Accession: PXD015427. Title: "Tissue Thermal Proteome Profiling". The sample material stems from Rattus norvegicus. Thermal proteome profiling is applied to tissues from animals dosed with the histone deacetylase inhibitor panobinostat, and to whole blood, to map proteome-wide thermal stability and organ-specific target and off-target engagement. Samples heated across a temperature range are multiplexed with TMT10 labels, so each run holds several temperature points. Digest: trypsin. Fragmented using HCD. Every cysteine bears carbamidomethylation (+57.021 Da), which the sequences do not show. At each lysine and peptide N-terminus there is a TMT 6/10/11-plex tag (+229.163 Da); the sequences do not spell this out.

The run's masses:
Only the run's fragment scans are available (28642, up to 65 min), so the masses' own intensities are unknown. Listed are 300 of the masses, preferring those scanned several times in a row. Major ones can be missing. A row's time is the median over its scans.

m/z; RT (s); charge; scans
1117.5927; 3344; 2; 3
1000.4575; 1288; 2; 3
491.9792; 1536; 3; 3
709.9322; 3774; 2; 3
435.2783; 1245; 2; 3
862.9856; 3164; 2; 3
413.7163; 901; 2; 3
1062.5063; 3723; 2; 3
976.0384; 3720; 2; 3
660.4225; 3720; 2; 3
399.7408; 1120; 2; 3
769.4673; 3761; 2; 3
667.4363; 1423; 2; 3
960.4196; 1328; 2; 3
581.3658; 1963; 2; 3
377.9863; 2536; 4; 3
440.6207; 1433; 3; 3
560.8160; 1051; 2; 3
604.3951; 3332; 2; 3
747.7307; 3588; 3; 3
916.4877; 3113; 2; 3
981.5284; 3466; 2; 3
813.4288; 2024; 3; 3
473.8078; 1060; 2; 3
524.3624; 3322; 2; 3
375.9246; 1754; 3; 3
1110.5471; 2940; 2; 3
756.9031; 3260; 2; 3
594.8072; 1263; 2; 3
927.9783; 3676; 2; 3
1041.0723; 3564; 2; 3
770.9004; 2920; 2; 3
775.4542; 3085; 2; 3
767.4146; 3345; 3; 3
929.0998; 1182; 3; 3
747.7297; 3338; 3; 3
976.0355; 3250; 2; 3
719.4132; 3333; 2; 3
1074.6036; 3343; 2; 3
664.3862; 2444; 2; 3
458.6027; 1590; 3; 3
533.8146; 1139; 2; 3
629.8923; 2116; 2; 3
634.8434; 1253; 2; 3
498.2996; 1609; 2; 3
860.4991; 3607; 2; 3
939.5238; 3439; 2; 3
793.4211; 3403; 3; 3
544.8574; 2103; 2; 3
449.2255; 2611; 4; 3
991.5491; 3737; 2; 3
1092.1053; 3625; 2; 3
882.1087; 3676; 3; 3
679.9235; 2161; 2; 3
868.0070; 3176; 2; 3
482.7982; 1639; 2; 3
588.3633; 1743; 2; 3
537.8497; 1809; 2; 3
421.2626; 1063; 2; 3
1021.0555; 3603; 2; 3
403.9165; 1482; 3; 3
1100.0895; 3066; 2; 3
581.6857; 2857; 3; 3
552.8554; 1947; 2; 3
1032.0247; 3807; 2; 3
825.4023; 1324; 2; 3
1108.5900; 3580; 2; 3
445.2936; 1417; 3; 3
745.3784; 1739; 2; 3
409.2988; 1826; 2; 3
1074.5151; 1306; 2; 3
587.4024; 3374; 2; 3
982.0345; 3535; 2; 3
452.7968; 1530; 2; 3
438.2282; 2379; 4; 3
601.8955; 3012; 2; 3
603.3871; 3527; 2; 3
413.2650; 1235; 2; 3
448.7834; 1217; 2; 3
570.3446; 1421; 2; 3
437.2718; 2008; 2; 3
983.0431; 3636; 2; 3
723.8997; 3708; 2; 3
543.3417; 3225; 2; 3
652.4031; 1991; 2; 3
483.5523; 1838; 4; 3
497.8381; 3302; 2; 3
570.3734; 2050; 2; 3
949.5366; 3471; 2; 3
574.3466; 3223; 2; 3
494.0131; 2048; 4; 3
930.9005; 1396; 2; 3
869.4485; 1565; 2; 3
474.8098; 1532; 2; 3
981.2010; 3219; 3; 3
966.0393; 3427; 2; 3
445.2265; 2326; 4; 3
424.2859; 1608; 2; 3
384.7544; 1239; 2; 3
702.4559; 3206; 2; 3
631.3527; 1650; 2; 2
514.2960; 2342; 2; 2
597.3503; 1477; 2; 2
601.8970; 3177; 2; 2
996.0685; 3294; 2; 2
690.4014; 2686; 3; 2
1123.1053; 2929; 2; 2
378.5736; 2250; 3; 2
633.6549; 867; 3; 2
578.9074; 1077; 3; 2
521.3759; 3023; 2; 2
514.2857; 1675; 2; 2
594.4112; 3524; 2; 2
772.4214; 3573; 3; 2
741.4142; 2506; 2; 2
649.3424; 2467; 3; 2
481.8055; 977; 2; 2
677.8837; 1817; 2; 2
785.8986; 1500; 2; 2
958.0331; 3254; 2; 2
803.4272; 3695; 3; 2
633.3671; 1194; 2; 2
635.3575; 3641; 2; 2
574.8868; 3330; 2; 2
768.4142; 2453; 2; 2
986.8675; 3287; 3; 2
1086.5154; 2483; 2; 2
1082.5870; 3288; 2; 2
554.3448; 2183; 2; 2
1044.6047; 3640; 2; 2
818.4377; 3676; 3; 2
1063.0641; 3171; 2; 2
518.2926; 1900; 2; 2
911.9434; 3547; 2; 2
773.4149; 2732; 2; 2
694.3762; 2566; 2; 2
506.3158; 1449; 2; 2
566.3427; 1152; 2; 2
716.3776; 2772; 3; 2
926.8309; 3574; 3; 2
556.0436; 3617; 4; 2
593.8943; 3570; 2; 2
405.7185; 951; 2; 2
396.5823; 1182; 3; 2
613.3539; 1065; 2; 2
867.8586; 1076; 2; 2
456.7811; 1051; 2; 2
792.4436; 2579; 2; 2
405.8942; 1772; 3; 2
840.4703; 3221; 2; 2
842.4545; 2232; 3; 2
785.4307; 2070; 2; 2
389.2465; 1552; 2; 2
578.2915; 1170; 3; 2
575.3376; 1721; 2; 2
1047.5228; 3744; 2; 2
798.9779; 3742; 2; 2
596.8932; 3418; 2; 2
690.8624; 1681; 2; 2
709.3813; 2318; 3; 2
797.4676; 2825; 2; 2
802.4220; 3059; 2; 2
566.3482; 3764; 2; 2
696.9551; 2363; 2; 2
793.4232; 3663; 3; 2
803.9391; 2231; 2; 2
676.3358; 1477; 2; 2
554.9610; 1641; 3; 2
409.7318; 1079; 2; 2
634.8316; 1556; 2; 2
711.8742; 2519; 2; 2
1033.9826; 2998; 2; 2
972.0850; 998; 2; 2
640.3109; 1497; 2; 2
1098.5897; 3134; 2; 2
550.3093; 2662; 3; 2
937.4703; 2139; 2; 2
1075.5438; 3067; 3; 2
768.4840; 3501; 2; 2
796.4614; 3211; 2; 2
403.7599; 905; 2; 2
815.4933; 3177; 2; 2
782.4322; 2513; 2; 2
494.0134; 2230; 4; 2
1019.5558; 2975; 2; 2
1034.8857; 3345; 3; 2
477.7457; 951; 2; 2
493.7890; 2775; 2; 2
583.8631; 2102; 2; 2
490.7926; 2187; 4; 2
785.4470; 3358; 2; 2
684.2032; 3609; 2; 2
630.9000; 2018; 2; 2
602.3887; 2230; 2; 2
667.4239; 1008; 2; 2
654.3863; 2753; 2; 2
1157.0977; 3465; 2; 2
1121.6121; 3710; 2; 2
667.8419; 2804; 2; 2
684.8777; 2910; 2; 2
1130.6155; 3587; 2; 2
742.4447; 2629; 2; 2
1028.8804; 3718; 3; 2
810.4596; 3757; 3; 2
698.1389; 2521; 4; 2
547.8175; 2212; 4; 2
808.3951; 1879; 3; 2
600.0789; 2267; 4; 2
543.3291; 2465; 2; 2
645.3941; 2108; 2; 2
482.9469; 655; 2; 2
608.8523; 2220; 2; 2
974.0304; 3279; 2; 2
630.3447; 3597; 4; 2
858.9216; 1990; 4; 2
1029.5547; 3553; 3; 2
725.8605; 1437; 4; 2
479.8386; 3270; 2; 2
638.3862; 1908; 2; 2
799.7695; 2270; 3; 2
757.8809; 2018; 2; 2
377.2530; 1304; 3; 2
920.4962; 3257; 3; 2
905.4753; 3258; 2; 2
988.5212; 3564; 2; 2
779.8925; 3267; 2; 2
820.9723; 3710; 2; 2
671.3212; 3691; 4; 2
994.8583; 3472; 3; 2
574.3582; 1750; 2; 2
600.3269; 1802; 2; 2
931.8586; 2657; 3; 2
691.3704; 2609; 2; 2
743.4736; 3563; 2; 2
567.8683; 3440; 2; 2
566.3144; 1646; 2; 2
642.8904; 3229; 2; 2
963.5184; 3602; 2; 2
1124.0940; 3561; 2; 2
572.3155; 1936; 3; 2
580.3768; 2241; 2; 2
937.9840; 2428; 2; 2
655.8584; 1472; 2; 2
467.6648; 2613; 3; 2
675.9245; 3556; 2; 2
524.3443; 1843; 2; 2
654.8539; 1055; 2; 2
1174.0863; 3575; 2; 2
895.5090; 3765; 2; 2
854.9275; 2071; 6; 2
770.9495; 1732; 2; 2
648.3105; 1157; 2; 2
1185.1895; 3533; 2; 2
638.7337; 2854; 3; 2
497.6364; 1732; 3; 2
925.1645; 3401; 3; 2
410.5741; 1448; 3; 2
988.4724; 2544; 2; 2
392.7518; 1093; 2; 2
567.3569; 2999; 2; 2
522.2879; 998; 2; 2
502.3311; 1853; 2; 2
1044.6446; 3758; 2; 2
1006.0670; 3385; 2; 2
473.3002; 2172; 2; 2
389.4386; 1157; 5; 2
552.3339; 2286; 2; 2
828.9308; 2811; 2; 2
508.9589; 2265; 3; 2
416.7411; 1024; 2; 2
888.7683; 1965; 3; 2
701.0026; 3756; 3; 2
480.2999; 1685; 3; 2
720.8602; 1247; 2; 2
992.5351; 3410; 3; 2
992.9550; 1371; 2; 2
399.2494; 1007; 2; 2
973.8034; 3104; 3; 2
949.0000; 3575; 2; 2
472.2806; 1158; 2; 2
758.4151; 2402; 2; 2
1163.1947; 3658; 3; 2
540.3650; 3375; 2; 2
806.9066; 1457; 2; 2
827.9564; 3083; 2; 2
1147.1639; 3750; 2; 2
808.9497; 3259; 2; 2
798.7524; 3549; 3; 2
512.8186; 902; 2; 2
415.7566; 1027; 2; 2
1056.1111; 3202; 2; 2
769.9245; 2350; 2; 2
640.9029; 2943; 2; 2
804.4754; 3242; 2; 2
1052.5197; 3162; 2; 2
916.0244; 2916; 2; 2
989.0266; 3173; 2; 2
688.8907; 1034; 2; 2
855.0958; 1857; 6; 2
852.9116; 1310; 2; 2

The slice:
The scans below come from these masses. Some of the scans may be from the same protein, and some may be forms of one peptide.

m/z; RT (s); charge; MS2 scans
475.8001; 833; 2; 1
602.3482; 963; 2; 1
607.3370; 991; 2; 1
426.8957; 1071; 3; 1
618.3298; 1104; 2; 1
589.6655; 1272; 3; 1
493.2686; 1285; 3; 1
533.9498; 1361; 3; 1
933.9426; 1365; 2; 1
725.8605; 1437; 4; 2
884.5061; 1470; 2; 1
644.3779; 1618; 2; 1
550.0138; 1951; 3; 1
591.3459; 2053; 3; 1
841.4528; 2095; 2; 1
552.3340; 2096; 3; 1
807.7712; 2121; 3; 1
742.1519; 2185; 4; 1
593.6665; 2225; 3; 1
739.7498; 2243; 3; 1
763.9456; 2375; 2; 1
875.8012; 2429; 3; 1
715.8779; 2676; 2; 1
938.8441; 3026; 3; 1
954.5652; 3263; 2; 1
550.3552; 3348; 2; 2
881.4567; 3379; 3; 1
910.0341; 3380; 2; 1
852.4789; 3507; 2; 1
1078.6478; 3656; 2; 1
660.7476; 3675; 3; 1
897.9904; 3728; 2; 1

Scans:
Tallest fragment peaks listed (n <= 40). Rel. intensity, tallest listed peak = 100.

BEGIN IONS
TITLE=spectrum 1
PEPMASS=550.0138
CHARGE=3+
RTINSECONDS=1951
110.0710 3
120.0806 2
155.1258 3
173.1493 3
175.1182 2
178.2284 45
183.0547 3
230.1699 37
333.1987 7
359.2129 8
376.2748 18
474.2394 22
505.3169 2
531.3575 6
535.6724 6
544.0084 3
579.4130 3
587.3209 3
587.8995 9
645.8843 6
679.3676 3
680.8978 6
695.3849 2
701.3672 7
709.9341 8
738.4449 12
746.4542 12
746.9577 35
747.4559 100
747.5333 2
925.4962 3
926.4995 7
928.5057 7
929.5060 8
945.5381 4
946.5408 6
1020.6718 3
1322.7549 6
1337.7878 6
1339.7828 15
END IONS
Annotation:
ion	m/z
y1 +K	376.2748
y5^2	531.3575
y6^2 +I	587.8995
b1 +E	359.2129
b2 +D	474.2394
b3 +I	587.3209
b4 +N	701.3672
precursor-18^3	544.0084
whole tag	230.1699
Best candidate: EDINTLKK
Probability correct: 85%
Protein: CCDC54 (Ccdc54, D4A958)

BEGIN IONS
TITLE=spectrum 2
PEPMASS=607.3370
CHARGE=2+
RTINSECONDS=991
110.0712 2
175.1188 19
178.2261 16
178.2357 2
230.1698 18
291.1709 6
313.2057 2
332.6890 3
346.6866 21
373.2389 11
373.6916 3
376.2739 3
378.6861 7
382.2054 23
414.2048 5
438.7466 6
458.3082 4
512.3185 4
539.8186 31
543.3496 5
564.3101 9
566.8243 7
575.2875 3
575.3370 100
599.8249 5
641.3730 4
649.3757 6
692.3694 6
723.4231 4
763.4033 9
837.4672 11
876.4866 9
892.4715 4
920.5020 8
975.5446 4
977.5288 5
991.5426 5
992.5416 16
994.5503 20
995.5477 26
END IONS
Annotation:
ion	m/z
y1 +R	175.1188
y4 +ALV	458.3082
y6 +HQ	723.4231
y7 +N	837.4672
b4^2	378.6861
b5^2 +A	414.2048
b3-64	564.3101
b4-64	692.3694
b5-64	763.4033
b6-64	876.4866
precursor-64^2	575.3370
immonium H	110.0712
whole tag	230.1698
Best candidate: M[Oxidation]NHQALVR
Probability correct: 90%
Protein: Golgi-resident adenosine 3',5'-bisphosphate 3'-phosphatase (Bpnt2, D4AD37)

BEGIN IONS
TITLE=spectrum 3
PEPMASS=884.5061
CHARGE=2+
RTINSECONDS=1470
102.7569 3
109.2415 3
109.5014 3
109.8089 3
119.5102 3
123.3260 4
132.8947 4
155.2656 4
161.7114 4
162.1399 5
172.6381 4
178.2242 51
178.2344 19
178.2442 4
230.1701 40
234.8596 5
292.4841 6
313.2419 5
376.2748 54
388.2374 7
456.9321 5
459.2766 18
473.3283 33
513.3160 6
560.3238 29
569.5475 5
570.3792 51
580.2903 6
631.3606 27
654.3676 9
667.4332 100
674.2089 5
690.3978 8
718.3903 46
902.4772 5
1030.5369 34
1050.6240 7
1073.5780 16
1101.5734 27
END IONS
Annotation:
ion	m/z
y1 +K	376.2748
y2 +P	473.3283
y3 +P	570.3792
y4 +P	667.4332
b2 +TG	388.2374
b3 +A	459.2766
b4 +T	560.3238
b5 +A	631.3606
b6 +S	718.3903
b8 +PS	902.4772
b10 +AG	1030.5369
b11 +A	1101.5734
a6	690.3978
a11	1073.5780
whole tag	230.1701
Best candidate: TGATASPSAGAPPPK
Probability correct: 99%
Protein: A-kinase anchor protein 1, mitochondrial (Akap1, O88884)

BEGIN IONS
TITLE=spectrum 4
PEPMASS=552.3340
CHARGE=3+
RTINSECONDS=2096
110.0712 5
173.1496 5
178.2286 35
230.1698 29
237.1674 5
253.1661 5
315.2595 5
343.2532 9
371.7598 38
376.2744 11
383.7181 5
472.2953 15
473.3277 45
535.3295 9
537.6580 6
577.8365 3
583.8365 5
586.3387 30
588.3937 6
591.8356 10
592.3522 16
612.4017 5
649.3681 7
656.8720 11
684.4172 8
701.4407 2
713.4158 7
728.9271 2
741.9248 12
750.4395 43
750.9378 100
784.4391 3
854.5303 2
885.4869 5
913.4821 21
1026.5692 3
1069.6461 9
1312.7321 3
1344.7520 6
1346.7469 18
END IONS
Annotation:
ion	m/z
y1 +K	376.2744
y2 +P	473.3277
y2^2	237.1674
y4^2 +LR	371.7598
y7 +PTE	1069.6461
y7^2	535.3295
y8^2 +N	592.3522
y9 +E	1312.7321
y9^2	656.8720
b1 +L	343.2532
b2 +E	472.2953
b3 +N	586.3387
b5 +PT	784.4391
b6 +E	913.4821
b7 +L	1026.5692
b8^2 +R	591.8356
y3-17	612.4017
y5-17	854.5303
y8-17^2	583.8365
a1	315.2595
a6	885.4869
whole tag	230.1698
Best candidate: LENPTELRPK
Probability correct: 99%
Protein: Serine/threonine-protein kinase ULK4 (Ulk4, M0R685)

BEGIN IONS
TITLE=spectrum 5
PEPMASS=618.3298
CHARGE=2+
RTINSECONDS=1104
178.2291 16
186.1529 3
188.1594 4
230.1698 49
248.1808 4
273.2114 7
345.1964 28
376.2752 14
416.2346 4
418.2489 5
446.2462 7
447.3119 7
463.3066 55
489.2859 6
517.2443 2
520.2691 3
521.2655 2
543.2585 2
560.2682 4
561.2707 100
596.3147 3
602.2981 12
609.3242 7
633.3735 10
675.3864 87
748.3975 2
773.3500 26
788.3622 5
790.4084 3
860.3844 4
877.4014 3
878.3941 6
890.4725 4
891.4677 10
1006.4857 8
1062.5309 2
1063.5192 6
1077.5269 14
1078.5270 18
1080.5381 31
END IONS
Annotation:
ion	m/z
y1 +K	376.2752
y2 +S	463.3066
y4 +PD	675.3864
y5 +D	790.4084
y6 +T	891.4677
b1 +D	345.1964
b2 +T	446.2462
b3 +D	561.2707
b5 +PD	773.3500
b6 +S	860.3844
b3-18	543.2585
a2	418.2489
precursor-18^2	609.3242
whole tag	230.1698
Best candidate: DTDPDSK
Probability correct: 55%
Likely interfering peptide: DAADGEAK, charge 2, m/z 617.84; its peaks: b2 416.2346, y2 447.3119, b4 602.2981, y4 633.3735, y5 748.3975, b6 788.3622, y7 890.4725

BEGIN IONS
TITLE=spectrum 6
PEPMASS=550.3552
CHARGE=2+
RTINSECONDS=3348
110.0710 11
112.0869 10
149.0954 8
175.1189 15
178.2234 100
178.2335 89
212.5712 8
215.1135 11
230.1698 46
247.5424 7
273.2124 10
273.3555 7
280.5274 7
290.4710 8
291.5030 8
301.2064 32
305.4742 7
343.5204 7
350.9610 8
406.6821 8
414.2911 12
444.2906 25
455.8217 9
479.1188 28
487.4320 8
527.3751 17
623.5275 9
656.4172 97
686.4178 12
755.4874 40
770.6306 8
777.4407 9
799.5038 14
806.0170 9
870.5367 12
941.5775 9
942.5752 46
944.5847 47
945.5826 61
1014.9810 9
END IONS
Annotation:
ion	m/z
y1 +R	175.1189
y4 +VLG	444.2906
y6 +LE	686.4178
y7 +L	799.5038
b1 +A	301.2064
b2 +L	414.2911
b3 +L	527.3751
b4 +E	656.4172
b5 +V	755.4874
y2-17	215.1135
a1	273.2124
immonium R-17	112.0869
whole tag	230.1698
Best candidate: ALLEVLGR
Probability correct: 99%
Protein: Hydroxyacylglutathione hydrolase, mitochondrial (Hagh, O35952)

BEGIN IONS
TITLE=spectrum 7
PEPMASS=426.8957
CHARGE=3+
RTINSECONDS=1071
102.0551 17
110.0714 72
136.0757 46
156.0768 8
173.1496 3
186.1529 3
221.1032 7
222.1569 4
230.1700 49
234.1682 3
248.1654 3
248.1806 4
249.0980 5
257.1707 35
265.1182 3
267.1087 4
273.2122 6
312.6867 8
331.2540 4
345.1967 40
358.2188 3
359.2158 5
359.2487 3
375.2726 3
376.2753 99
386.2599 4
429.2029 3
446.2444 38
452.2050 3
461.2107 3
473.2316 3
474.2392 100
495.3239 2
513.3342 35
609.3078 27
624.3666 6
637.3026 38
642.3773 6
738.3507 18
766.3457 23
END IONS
Annotation:
ion	m/z
y1 +K	376.2753
b1 +D	345.1967
b2 +E	474.2392
y1-17	359.2487
a2	446.2444
immonium E	102.0551
whole tag	230.1700
Best candidate: DEEGGWK
Probability correct: 80%
Protein: Geminin coiled-coil domain containing (Gmnc, F1LTU7), if the peptide is right

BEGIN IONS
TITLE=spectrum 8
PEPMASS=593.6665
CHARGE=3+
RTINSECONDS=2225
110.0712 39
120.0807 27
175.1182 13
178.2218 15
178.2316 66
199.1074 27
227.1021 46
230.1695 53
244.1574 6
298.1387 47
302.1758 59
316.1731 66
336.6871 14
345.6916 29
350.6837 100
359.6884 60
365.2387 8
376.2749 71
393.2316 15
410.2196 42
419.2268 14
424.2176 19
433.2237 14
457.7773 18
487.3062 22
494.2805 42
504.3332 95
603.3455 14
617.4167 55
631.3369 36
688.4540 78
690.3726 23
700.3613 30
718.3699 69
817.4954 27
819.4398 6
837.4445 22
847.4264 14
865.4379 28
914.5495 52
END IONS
Annotation:
ion	m/z
y1 +K	376.2749
y2 +Q	504.3332
y3 +L	617.4167
y4 +A	688.4540
y5 +E	817.4954
y6 +P	914.5495
y6^2	457.7773
b1 +Y	393.2316
b2 +T	494.2805
b3 +H	631.3369
b3^2	316.1731
b4 +S	718.3699
b4^2	359.6884
b5 +F	865.4379
b5^2	433.2237
y2-17	487.3062
y2-17^2	244.1574
b4-18	700.3613
b4-18^2	350.6837
b5-18	847.4264
b5-18^2	424.2176
a1	365.2387
a3	603.3455
a4	690.3726
a5	837.4445
int. PE-28	199.1074
int. PE	227.1021
int. PEA	298.1387
immonium H	110.0712
immonium F	120.0807
whole tag	230.1695
Best candidate: YTHSFPEALQK
Probability correct: 99%
Protein: NAD kinase 2, mitochondrial (Nadk2, Q1HCL7)

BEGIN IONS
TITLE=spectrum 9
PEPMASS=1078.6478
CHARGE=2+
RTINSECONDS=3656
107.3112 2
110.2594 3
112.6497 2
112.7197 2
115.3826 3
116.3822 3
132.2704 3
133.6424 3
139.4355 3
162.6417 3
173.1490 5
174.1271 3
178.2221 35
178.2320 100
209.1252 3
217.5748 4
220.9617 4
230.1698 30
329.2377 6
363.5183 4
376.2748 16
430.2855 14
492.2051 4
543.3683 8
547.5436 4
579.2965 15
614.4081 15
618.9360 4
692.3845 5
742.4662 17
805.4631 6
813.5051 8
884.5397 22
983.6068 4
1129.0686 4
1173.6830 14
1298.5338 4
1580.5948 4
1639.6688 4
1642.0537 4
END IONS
Annotation:
ion	m/z
y1 +K	376.2748
y9	1173.6830
b1 +V	329.2377
b2 +T	430.2855
b3 +L	543.3683
b4 +A	614.4081
b5 +Q	742.4662
b6 +A	813.5051
b7 +A	884.5397
b8 +V	983.6068
whole tag	230.1698
Best candidate: VTLAQAAVPVLCGSALK
Probability correct: 99%
Protein: Ribosome-releasing factor 2, mitochondrial (Gfm2, Q5BJP6)

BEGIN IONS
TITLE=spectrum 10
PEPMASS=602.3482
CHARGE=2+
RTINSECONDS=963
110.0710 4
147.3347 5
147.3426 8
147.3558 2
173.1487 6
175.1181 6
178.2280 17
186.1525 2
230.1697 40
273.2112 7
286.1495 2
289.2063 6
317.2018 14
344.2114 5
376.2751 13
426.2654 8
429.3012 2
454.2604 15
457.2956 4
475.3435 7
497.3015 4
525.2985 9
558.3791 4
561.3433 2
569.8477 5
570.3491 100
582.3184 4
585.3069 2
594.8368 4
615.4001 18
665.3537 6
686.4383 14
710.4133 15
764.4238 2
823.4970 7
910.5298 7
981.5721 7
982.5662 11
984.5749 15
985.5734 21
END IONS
Annotation:
ion	m/z
y1 +K	376.2751
y2 +V	475.3435
b1 +S	317.2018
b2 +H	454.2604
b3 +A	525.2985
b4 +G	582.3184
y3-64	558.3791
y4-64	615.4001
y5-64	686.4383
y6-64	823.4970
b5-64	665.3537
b6-64	764.4238
a1	289.2063
a2	426.2654
a3	497.3015
precursor-64^2	570.3491
immonium H	110.0710
whole tag	230.1697
Best candidate: SHAGM[Oxidation]VK
Probability correct: 99%
Protein: Golgi-resident adenosine 3',5'-bisphosphate 3'-phosphatase (Bpnt2, D4AD37)

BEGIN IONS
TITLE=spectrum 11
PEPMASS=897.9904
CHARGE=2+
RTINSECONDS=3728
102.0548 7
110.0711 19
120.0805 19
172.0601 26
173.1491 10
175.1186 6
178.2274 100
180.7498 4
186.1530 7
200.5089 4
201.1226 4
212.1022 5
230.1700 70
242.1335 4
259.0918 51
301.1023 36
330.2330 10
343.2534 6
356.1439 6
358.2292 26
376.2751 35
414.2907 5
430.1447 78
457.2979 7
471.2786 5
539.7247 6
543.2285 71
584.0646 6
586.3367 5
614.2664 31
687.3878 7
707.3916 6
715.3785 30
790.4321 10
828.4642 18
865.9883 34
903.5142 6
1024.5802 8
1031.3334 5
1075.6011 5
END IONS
Annotation:
ion	m/z
y1 +K	376.2751
y4 +AME	707.3916
b1 +Q	358.2292
b2 +V	457.2979
b3 +E	586.3367
b4 +E	715.3785
b5 +L	828.4642
y5-64	790.4321
y6-64	903.5142
b7-64	1024.5802
a1	330.2330
a4	687.3878
precursor-64^2	865.9883
immonium E	102.0548
whole tag	230.1700
Best candidate: QVEELLM[Oxidation]AMEK
Probability correct: 95%
Protein: ELKS/Rab6-interacting/CAST family member 1 (Erc1, Q811U3)

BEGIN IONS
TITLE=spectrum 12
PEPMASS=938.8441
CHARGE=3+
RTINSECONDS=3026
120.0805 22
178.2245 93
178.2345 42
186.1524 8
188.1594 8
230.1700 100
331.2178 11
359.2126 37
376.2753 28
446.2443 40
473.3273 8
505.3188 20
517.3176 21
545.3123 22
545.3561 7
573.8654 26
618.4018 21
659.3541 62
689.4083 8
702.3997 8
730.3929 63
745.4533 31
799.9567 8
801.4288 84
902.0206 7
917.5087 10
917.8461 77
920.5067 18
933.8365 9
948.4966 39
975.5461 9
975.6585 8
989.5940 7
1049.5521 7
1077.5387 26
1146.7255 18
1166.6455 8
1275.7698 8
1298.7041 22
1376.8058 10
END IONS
Annotation:
ion	m/z
y1 +K	376.2753
y2 +E	505.3188
y3 +L	618.4018
y4 +K	975.6585
y5^2 +N	545.3561
y6 +G	1146.7255
y6^2	573.8654
y7 +E	1275.7698
y8 +T	1376.8058
y9^2 +L	745.4533
b1 +E	359.2126
b2 +S	446.2443
b3 +V	545.3123
b4 +N	659.3541
b5 +A	730.3929
b6 +A	801.4288
b7 +F	948.4966
b8 +E	1077.5387
a1	331.2178
a3	517.3176
a5	702.3997
a7	920.5067
a8	1049.5521
precursor-64^3	917.5087
immonium F	120.0805
whole tag	230.1700
Best candidate: ESVNAAFEM[Oxidation]TLTEGNKLEK
Probability correct: 99%
Protein: Enoyl-CoA hydratase, mitochondrial (Echs1, P14604)

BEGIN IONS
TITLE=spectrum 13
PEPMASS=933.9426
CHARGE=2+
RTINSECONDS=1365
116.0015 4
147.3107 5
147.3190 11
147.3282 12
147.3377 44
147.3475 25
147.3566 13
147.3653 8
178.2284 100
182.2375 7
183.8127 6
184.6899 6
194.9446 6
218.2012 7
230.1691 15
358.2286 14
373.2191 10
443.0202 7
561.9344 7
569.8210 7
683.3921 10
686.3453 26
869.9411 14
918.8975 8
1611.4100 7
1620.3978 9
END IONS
Annotation: none made
Best candidate: not identified

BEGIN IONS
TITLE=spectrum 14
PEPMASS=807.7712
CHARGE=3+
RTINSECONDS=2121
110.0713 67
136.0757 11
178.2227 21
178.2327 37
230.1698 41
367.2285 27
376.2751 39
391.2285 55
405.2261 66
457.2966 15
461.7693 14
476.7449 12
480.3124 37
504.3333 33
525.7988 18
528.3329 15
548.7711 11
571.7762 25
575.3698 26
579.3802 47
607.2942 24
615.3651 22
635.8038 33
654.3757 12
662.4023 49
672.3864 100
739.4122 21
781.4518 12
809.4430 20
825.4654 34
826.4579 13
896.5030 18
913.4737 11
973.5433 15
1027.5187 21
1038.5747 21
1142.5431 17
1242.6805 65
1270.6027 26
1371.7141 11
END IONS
Annotation:
ion	m/z
y9	973.5433
y12 +PAT	1242.6805
y13 +E	1371.7141
b3 +GAV	457.2966
b4 +A	528.3329
b5 +S	615.3651
b6 +G	672.3864
b7 +H	809.4430
b7^2	405.2261
b8^2 +L	461.7693
b9^2 +Q	525.7988
b6-18	654.3757
a7	781.4518
immonium H	110.0713
whole tag	230.1698
Best candidate: GAVASGHLQEPATSAQTALLNR
Probability correct: 90%
Protein: Aftiphilin (Aftph, A0A8I5ZX25)
Likely interfering peptide: HLVCSSGGNAGIAAAYSAQK, charge 3, m/z 807.43; its peaks: y1 376.2751, b2 480.3124, y2 504.3333, y3 575.3698, b3 579.3802, y4 662.4023, b4 739.4122, y5 825.4654, y6 896.5030, b6 913.4737, b8 1027.5187, y8 1038.5747

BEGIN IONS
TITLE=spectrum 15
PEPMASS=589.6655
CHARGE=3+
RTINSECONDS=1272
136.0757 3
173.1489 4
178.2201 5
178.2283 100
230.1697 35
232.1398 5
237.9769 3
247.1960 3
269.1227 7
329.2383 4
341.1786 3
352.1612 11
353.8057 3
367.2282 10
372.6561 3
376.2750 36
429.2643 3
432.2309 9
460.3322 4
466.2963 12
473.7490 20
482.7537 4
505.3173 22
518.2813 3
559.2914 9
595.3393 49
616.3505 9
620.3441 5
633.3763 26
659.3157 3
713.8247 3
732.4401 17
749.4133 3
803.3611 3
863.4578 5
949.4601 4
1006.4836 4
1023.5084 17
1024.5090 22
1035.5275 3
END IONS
Annotation:
ion	m/z
y1 +K	376.2750
y2 +E	505.3173
y3 +Q	633.3763
y4 +V	732.4401
b1 +H	367.2282
b2 +V	466.2963
b3 +E	595.3393
b5 +PG	749.4133
b6 +N	863.4578
b6^2	432.2309
b7^2 +T	482.7537
y3-17	616.3505
b7-18^2	473.7490
b9-17^2	559.2914
int. PGN	269.1227
whole tag	230.1697
Best candidate: HVEPGNTAVQEK
Probability correct: 99%
Protein: Hydroxyacylglutathione hydrolase, mitochondrial (Hagh, O35952)

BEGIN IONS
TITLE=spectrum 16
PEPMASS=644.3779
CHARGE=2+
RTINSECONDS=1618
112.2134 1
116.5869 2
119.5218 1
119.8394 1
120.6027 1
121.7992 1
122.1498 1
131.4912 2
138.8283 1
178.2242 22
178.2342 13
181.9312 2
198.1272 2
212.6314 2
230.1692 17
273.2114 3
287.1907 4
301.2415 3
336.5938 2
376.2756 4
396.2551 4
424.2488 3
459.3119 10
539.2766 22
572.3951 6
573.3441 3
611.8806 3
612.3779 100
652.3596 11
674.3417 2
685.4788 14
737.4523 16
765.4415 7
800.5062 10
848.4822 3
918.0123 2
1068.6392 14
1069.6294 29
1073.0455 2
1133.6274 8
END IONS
Annotation:
ion	m/z
y1 +K	376.2756
b1 +G	287.1907
b2 +H	424.2488
b3 +D	539.2766
b4 +L	652.3596
b5 +I	765.4415
y2-64	459.3119
y3-64	572.3951
y4-64	685.4788
y5-64	800.5062
b6-64	848.4822
a2	396.2551
a5	737.4523
precursor-64^2	612.3779
whole tag	230.1692
Best candidate: GHDLIM[Oxidation]K
Probability correct: 99%
Protein: DnaJ (Hsp40) homolog, subfamily A, member 4 (Dnaja4, Q4QR73)

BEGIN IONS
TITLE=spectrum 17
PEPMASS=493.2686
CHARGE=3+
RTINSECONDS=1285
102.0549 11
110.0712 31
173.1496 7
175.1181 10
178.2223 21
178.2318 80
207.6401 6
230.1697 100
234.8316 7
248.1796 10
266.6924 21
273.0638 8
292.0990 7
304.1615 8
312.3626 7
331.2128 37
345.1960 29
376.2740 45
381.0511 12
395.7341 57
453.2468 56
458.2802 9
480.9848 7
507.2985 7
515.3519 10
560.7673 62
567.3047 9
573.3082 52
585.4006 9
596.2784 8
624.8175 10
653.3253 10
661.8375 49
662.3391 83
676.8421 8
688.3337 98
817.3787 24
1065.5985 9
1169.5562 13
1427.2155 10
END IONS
Annotation:
ion	m/z
y1 +K	376.2740
y2^2 +R	266.6924
y3^2 +E	331.2128
y4^2 +E	395.7341
y5^2 +D	453.2468
y7^2 +LN[Deamidated]	567.3047
b1 +D	345.1960
b2 +L	458.2802
b3 +N[Deamidated]	573.3082
b4 +D	688.3337
b5 +E	817.3787
y2-17	515.3519
immonium E	102.0549
whole tag	230.1697
Best candidate: DLN[Deamidated]DEERK
Probability correct: 99%
Protein: Ubiquitin conjugation factor E4 A (Ube4a, Q6P7A2)

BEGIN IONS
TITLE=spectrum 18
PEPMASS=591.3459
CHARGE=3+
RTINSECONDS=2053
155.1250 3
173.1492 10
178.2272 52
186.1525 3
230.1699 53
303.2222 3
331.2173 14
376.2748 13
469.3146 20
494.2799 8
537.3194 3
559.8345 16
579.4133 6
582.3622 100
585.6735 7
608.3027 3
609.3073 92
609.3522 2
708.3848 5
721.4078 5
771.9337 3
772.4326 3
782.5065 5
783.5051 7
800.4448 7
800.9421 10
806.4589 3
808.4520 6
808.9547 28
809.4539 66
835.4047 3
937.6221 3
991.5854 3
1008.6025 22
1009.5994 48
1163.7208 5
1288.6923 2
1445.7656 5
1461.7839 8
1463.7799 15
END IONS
Annotation:
ion	m/z
y1 +K	376.2748
y4 +GFK	937.6221
y4^2	469.3146
y6 +PE	1163.7208
y6^2	582.3622
y8^2 +YD	721.4078
b1 +T	331.2173
b2 +Y	494.2799
b3 +D	609.3073
b5 +PE	835.4047
a1	303.2222
precursor-17^3	585.6735
whole tag	230.1699
Best candidate: TYDPEGFKK
Probability correct: 98%
Protein: a variant or close relative of Diphosphoinositol polyphosphate phosphohydrolase 1 (Nudt3, Q566C7)

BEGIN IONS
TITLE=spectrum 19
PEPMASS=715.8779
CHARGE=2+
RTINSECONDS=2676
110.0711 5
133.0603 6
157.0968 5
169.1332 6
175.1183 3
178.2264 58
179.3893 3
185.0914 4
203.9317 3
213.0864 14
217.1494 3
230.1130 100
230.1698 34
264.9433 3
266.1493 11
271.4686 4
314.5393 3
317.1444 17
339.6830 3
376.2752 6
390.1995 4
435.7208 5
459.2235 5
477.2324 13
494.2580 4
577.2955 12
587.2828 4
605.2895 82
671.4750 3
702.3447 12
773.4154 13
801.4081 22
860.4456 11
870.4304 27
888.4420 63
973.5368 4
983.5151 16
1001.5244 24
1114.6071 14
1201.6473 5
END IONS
Annotation:
ion	m/z
y1 +N	133.0603
y2 +P	230.1130
y3 +S	317.1444
b1 +C	390.1995
b2 +S	477.2324
b3 +Q	605.2895
b4 +P	702.3447
b5 +V	801.4081
b6 +S	888.4420
b7 +I	1001.5244
b8 +L	1114.6071
b9 +S	1201.6473
y2-17	213.0864
b2-18	459.2235
b3-18	587.2828
b6-18	870.4304
b7-18	983.5151
a3	577.2955
a5	773.4154
a6	860.4456
a7	973.5368
int. SP-28	157.0968
int. SP	185.0914
whole tag	230.1698
Best candidate: CSQPVSILSPN
Probability correct: 99%
Protein: Acrosin-binding protein (Acrbp, Q6AY33)

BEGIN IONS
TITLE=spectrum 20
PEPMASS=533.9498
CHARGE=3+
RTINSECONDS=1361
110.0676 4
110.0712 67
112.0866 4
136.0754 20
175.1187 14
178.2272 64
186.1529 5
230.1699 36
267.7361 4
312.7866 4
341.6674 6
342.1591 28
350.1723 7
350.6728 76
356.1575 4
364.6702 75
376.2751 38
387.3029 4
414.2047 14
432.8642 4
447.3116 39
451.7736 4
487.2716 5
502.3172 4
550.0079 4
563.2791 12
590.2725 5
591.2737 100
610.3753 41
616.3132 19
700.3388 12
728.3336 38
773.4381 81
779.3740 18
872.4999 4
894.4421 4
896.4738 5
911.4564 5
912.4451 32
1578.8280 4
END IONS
Annotation:
ion	m/z
y1 +K	376.2751
y2 +A	447.3116
y3 +Y	610.3753
y4 +Y	773.4381
y5 +V	872.4999
b3 +CSN	591.2737
b4 +H	728.3336
b4^2	364.6702
b5^2 +V	414.2047
b4-17^2	356.1575
a3	563.2791
a4	700.3388
immonium H	110.0712
immonium Y	136.0754
whole tag	230.1699
Best candidate: CSNHVYYAK
Probability correct: 99%
Protein: Acrosin-binding protein (Acrbp, Q6AY33)

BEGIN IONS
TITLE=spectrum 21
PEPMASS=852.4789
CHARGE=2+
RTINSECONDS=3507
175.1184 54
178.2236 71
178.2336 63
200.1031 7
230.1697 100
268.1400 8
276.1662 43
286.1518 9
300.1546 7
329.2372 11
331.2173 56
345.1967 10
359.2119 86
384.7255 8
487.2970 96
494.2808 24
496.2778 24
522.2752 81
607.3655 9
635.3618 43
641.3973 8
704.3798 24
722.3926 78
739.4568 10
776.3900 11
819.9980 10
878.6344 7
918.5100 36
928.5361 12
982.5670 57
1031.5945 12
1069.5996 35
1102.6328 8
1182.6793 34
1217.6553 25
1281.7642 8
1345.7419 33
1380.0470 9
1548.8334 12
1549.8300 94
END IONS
Annotation:
ion	m/z
y1 +R	175.1184
y4 +LAQ	487.2970
y9	982.5670
y10 +S	1069.5996
y11 +L	1182.6793
y12 +Y	1345.7419
b1 +E	359.2119
b2 +Y	522.2752
b3 +L	635.3618
b4 +S	722.3926
b6 +PV	918.5100
b7 +L	1031.5945
b8 +A	1102.6328
b9 +D	1217.6553
y2-17	286.1518
b4-18	704.3798
a1	331.2173
a2	494.2808
a3	607.3655
int. AQ	200.1031
int. LAD	300.1546
int. PVLAD	496.2778
whole tag	230.1697
Best candidate: EYLSPVLADLAQR
Probability correct: 99%
Protein: Ribosome-releasing factor 2, mitochondrial (Gfm2, Q5BJP6)

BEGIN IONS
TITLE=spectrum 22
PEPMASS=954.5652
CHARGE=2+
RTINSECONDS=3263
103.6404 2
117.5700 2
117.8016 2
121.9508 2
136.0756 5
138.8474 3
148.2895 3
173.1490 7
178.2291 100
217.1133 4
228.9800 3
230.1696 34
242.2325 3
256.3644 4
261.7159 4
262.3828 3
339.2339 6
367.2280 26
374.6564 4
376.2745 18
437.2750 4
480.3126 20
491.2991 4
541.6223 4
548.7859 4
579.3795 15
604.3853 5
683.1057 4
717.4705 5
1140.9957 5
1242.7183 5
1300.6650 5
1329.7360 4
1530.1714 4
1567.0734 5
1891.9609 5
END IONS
Annotation:
ion	m/z
y1 +K	376.2745
y2 +D	491.2991
y3 +L	604.3853
y4 +L	717.4705
y9	1242.7183
y10 +S	1329.7360
b1 +H	367.2280
b2 +L	480.3126
b3 +V	579.3795
a1	339.2339
whole tag	230.1696
Best candidate: HLVSPEALDLLDK
Probability correct: 99%
Protein: Casein kinase II subunit alpha (Csnk2a2, F7FH41)

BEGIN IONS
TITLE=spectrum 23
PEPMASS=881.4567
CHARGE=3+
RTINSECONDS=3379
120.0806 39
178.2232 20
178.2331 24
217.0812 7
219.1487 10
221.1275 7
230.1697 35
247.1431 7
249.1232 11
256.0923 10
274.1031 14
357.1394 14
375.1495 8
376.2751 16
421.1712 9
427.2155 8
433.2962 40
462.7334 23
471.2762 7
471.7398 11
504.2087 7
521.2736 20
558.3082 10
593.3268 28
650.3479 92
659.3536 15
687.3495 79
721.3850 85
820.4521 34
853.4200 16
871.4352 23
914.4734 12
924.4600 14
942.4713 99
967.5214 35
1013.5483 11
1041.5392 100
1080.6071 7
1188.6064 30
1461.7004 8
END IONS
Annotation:
ion	m/z
y1 +K	376.2751
y2 +G	433.2962
y3 +C	593.3268
y4 +G	650.3479
y5 +A	721.3850
y6 +V	820.4521
y7 +F	967.5214
y8 +L	1080.6071
b3 +PGS	471.2762
b4 +S	558.3082
b5 +E	687.3495
b7 +PS	871.4352
b8 +A	942.4713
b9 +V	1041.5392
b10 +F	1188.6064
b13 +TGD	1461.7004
b7-18	853.4200
b8-18	924.4600
a5	659.3536
a8	914.4734
a9	1013.5483
int. SE	217.0812
int. VF-28	219.1487
int. FT-28	221.1275
int. VF	247.1431
int. FT	249.1232
int. TGD-18	256.0923
int. TGD	274.1031
int. TGDT	375.1495
int. FTGD	421.1712
immonium F	120.0806
whole tag	230.1697
Best candidate: PGSSEPSAVFTGDTLFVAGCGK
Probability correct: 99%
Protein: Hydroxyacylglutathione hydrolase, mitochondrial (Hagh, O35952)

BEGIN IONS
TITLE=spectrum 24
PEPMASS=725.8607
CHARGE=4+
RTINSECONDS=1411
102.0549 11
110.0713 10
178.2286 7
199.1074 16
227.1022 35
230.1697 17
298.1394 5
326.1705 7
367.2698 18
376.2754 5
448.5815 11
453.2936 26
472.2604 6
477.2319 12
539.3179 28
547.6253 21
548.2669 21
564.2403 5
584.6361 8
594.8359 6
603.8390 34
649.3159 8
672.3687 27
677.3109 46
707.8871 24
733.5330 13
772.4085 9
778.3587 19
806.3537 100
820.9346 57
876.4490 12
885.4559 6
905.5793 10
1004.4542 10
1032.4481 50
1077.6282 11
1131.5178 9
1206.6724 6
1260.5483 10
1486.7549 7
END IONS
Annotation:
ion	m/z
y1 +K	376.2754
y2 +K	733.5330
y2^2	367.2698
y4 +GD	905.5793
y4^2	453.2936
y6 +GD	1077.6282
y6^2	539.3179
y7 +E	1206.6724
y7^2	603.8390
y8^2 +H	672.3687
y8^3	448.5815
y9^2 +A	707.8871
y9^3	472.2604
y10^2 +E	772.4085
y11^2 +P	820.9346
y11^3	547.6253
y12^2 +E	885.4559
b2 +SC	477.2319
b3 +A	548.2669
b4 +E	677.3109
b5 +E	806.3537
b7 +PE	1032.4481
b8 +V	1131.5178
b9 +E	1260.5483
y7-18^2	594.8359
y12-18^2	876.4490
a4	649.3159
a5	778.3587
a7	1004.4542
int. EP-28	199.1074
int. EP	227.1022
int. PEA	298.1394
int. PEV	326.1705
int. PEAHE	564.2403
immonium E	102.0549
immonium H	110.0713
whole tag	230.1697
Best candidate: SCAEEPEVEPEAHEGDGDKK
Probability correct: 99%
Protein: Hepatoma-derived growth factor (Hdgf, Q8VHK7)

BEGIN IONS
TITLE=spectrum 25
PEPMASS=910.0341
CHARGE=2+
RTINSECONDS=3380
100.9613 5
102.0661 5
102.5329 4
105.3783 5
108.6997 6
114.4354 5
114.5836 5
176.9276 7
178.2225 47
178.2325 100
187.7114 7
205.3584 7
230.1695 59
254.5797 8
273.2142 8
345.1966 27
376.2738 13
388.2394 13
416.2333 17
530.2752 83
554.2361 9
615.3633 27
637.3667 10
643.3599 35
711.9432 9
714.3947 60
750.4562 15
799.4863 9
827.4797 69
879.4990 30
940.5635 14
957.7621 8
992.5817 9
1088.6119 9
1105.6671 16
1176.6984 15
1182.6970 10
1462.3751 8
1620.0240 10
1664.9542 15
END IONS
Annotation:
ion	m/z
y1 +K	376.2738
y4 +SSS	637.3667
y5 +L	750.4562
y6 +E	879.4990
y7 +L	992.5817
y8 +L	1105.6671
y9 +A	1176.6984
b1 +D	345.1966
b2 +A	416.2333
b3 +N	530.2752
b4 +I	643.3599
b5 +A	714.3947
b6 +L	827.4797
b7 +L	940.5635
b9 +EL	1182.6970
a2	388.2394
a4	615.3633
a6	799.4863
whole tag	230.1695
Best candidate: DANIALLELSSSK
Probability correct: 99%
Protein: ELKS/Rab6-interacting/CAST family member 1 (Erc1, Q811U3)

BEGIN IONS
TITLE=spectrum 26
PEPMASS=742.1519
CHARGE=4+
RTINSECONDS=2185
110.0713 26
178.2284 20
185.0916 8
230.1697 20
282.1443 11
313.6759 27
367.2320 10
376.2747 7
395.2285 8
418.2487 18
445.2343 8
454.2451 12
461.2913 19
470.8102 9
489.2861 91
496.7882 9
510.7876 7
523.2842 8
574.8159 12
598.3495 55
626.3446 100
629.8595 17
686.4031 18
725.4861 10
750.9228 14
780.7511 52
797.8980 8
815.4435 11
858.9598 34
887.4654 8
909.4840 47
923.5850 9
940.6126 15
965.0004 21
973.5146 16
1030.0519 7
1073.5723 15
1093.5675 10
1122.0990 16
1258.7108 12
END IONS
Annotation:
ion	m/z
y1 +K	376.2747
y6	940.6126
y6^2	470.8102
y9 +GCT	1258.7108
y9^2	629.8595
y10^2 +L	686.4031
y11^2 +E	750.9228
y12^2 +E	815.4435
y13^2 +S	858.9598
y14^2 +T	909.4840
y15^2 +Q	973.5146
y16^2 +L	1030.0519
y17^2 +S	1073.5723
y18^2 +P	1122.0990
y19^3 +P	780.7511
b2 +ST	418.2487
b3 +A	489.2861
b4 +H	626.3446
b4^2	313.6759
b7^2 +PPS	454.2451
b8^2 +L	510.7876
b9^2 +Q	574.8159
b13^2	797.8980
y4-17	725.4861
y6-17	923.5850
y15-17^2	965.0004
a3	461.2913
a4	598.3495
int. PS	185.0916
int. PPS	282.1443
int. PPSL	395.2285
int. PPSLQ	523.2842
immonium H	110.0713
whole tag	230.1697
Best candidate: STAHPPSLQTSEELGCTPTPLRK
Probability correct: 99%
Protein: HBS1-like protein (Hbs1l, Q6AXM7)

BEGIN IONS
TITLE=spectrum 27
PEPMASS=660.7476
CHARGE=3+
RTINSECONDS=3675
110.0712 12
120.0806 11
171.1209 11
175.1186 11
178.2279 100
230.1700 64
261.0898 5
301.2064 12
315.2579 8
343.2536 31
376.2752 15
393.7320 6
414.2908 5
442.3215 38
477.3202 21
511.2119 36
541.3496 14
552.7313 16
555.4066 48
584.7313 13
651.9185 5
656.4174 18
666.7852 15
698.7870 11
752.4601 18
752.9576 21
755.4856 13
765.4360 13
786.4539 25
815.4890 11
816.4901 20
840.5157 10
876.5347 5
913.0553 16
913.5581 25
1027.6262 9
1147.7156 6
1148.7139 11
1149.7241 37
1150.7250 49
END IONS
Compared with scan 6, this peptide measures about 880.53 Da heavier. Shared peaks include that scan's b1, b2, b4 and b5.
Annotation:
ion	m/z
y1 +K	376.2752
y2 +T	477.3202
y5 +PPD	786.4539
y5^2	393.7320
y13^2	840.5157
b1 +A	301.2064
b2 +L	414.2908
b4 +LE	656.4174
b5 +V	755.4856
b8^2 +LGR	541.3496
b12^2	752.4601
whole tag	230.1700
b12^2 isotope	752.9576
Best candidate: ALLEVLGRLPPDTK
Probability correct: 99%
Protein: Hydroxyacylglutathione hydrolase, mitochondrial (Hagh, O35952)

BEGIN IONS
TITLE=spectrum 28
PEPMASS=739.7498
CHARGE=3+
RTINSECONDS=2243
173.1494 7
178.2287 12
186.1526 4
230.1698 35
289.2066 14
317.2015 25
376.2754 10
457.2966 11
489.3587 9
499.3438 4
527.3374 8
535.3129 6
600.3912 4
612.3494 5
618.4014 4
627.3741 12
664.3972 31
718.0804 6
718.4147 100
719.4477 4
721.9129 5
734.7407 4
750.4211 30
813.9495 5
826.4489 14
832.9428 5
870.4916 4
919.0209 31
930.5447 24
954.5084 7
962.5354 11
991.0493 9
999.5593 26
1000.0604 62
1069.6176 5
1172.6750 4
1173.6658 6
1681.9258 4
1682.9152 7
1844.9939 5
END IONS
Annotation:
ion	m/z
y1 +K	376.2754
y2 +L	489.3587
y3 +E	618.4014
y4 +T	719.4477
y6 +PN	930.5447
y9^2 +QIR	664.3972
y10^2 +D	721.9129
b1 +S	317.2015
b3 +PL	527.3374
y3-18	600.3912
y7-17	1069.6176
y7-17^2	535.3129
b6-64	826.4489
b7-64	954.5084
a1	289.2066
a3	499.3438
precursor-64^3	718.4147
whole tag	230.1698
Best candidate: SPLTM[Oxidation]DQIRPNTELK
Probability correct: 99%
Protein: Ubiquitin conjugation factor E4 A (Ube4a, Q6P7A2)

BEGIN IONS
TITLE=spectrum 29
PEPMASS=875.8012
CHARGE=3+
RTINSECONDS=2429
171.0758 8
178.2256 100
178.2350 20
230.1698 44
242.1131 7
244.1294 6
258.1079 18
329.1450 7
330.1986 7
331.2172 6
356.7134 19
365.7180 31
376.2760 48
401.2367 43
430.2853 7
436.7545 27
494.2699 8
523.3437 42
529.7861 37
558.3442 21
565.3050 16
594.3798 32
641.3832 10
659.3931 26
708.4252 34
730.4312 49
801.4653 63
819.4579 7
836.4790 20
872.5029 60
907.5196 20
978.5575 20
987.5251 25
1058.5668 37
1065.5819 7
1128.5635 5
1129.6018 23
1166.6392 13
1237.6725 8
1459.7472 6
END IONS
Annotation:
ion	m/z
y1 +K	376.2760
y2 +F	523.3437
y3 +A	594.3798
y4 +N	708.4252
y5 +Q	836.4790
y6 +A	907.5196
y7 +A	978.5575
y8 +S	1065.5819
y9 +T	1166.6392
y10 +A	1237.6725
b1 +T	331.2172
b2 +V	430.2853
b3 +Q	558.3442
b4 +T	659.3931
b5 +A	730.4312
b6 +A	801.4653
b7 +A	872.5029
b8 +N[Deamidated]	987.5251
b9 +A	1058.5668
b10 +A	1129.6018
b14	1459.7472
y5-17	819.4579
b4-18	641.3832
int. TAA	244.1294
int. AAN[Deamidated]	258.1079
int. AAAN[Deamidated]	329.1450
whole tag	230.1698
Best candidate: TVQTAAAN[Deamidated]AASTAATSAAQNAFK
Probability correct: 99%
Protein: Secretory carrier-associated membrane protein 1 (Scamp1, P56603)

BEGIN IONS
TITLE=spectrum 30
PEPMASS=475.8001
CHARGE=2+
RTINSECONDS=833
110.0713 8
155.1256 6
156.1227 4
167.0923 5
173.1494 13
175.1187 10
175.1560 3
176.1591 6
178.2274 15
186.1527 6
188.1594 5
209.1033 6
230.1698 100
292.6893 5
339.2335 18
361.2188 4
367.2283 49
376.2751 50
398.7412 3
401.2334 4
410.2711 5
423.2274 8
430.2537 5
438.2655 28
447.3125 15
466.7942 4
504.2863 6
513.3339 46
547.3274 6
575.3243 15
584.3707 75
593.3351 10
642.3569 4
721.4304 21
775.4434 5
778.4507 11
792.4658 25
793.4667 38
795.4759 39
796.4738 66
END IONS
Annotation: none made
Best candidate: not identified

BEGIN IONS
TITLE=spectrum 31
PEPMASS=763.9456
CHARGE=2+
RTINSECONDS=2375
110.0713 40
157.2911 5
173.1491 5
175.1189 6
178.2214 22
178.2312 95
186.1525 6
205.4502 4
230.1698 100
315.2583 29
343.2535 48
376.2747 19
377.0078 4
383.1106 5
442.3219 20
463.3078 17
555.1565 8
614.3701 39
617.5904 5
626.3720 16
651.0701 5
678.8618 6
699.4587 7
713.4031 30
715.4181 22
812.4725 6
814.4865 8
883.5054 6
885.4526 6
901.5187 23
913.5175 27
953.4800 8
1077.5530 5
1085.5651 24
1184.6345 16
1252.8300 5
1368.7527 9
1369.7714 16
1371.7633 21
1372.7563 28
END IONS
Annotation:
ion	m/z
y1 +K	376.2747
y2 +S	463.3078
y3 +Y	626.3720
y4 +S	713.4031
y5 +V	812.4725
y6 +T	913.5175
y8 +GD	1085.5651
y9 +V	1184.6345
b1 +L	343.2535
b2 +V	442.3219
b4 +GD	614.3701
b5 +T	715.4181
b6 +V	814.4865
b7 +S	901.5187
b7-18	883.5054
a1	315.2583
whole tag	230.1698
Best candidate: LVGDTVSYSK
Probability correct: 99%
Protein: Sodium-dependent phosphate transporter 2 (Slc20a2, Q63488)

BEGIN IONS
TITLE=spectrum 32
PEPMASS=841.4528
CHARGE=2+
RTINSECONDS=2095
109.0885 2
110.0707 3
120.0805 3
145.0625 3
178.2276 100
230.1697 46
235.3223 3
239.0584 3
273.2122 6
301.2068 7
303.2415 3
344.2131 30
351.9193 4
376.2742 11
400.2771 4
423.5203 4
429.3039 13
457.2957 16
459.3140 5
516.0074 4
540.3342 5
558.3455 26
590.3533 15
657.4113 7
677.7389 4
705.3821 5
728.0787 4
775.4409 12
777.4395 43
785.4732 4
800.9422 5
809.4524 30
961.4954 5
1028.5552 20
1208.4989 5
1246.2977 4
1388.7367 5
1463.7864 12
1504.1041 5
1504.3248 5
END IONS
Annotation:
ion	m/z
y1 +K	376.2742
b1 +N	344.2131
b2 +L	457.2957
b3 +T	558.3455
b4 +V	657.4113
b5 +Q	785.4732
b7 +QD	1028.5552
y3-64	590.3533
y4-64	705.3821
y6-64	961.4954
b3-18	540.3342
a2	429.3039
precursor-64^2	809.4524
whole tag	230.1697
Best candidate: NLTVQQDM[Oxidation]MK
Probability correct: 50%
Competing matches: NLTVQQDMM[Oxidation]K (45%)
Same sequence; the site is what is uncertain.
Protein: Hydroxyacylglutathione hydrolase, mitochondrial (Hagh, O35952)

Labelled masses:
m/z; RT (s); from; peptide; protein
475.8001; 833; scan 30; no label; -
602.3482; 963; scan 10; SHAGM[Oxidation]VK; Bpnt2
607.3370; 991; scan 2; M[Oxidation]NHQALVR; Bpnt2
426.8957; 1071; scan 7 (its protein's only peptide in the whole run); DEEGGWK (uncertain); Gmnc, if the peptide is right (rests on one peptide)
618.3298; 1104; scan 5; DTDPDSK (uncertain); -
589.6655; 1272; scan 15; HVEPGNTAVQEK; Hagh
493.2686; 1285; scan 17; DLN[Deamidated]DEERK; Ube4a
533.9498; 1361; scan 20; CSNHVYYAK; Acrbp
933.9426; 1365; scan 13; no label; -
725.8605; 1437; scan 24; SCAEEPEVEPEAHEGDGDKK; Hdgf
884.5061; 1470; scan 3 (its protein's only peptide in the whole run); TGATASPSAGAPPPK; Akap1 (rests on one peptide)
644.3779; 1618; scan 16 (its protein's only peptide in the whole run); GHDLIM[Oxidation]K; Dnaja4 (rests on one peptide)
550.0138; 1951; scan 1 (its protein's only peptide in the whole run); EDINTLKK; Ccdc54 (rests on one peptide)
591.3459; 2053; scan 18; TYDPEGFKK; a variant or close relative of Nudt3
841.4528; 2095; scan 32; NLTVQQDM[Oxidation]MK (site uncertain); Hagh
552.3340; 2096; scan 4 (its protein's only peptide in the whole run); LENPTELRPK; Ulk4 (rests on one peptide)
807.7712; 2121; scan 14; GAVASGHLQEPATSAQTALLNR; Aftph
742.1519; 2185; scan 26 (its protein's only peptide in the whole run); STAHPPSLQTSEELGCTPTPLRK; Hbs1l (rests on one peptide)
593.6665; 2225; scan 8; YTHSFPEALQK; Nadk2
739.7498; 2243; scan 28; SPLTM[Oxidation]DQIRPNTELK; Ube4a
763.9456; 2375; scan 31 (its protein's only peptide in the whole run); LVGDTVSYSK; Slc20a2 (rests on one peptide)
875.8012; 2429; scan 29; TVQTAAAN[Deamidated]AASTAATSAAQNAFK; Scamp1
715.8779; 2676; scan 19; CSQPVSILSPN; Acrbp
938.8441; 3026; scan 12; ESVNAAFEM[Oxidation]TLTEGNKLEK; Echs1
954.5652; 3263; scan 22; HLVSPEALDLLDK; Csnk2a2
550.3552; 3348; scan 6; ALLEVLGR; Hagh
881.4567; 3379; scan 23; PGSSEPSAVFTGDTLFVAGCGK; Hagh
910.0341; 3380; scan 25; DANIALLELSSSK; Erc1
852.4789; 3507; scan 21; EYLSPVLADLAQR; Gfm2
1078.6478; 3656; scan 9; VTLAQAAVPVLCGSALK; Gfm2
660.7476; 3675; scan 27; ALLEVLGRLPPDTK; Hagh
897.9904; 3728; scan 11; QVEELLM[Oxidation]AMEK; Erc1

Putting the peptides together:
- Scans 2 and 10: 2 peptides of Golgi-resident adenosine 3',5'-bisphosphate 3'-phosphatase (Bpnt2, D4AD37). These scans cover residues 242-248 and 339-346 of its 356 residues.
- Scans 6, 15, 23, 27 and 32: 5 peptides of Hydroxyacylglutathione hydrolase, mitochondrial (Hagh, O35952). These scans cover residues 42-51, 171-192, 204-217 and 234-245 of its 309 residues.
- Scans 9 and 21: 2 peptides of Ribosome-releasing factor 2, mitochondrial (Gfm2, Q5BJP6). These scans cover residues 318-334 and 696-708 of its 779 residues.
- Scans 11 and 25: 2 peptides of ELKS/Rab6-interacting/CAST family member 1 (Erc1, Q811U3). These scans cover residues 805-815 and 871-883 of its 948 residues.
- Scans 17 and 28: 2 peptides of Ubiquitin conjugation factor E4 A (Ube4a, Q6P7A2). These scans cover residues 469-476 and 1034-1048 of its 1066 residues.
- Scans 19 and 20: 2 peptides of Acrosin-binding protein (Acrbp, Q6AY33). These scans cover residues 109-117 and 121-131 of its 540 residues.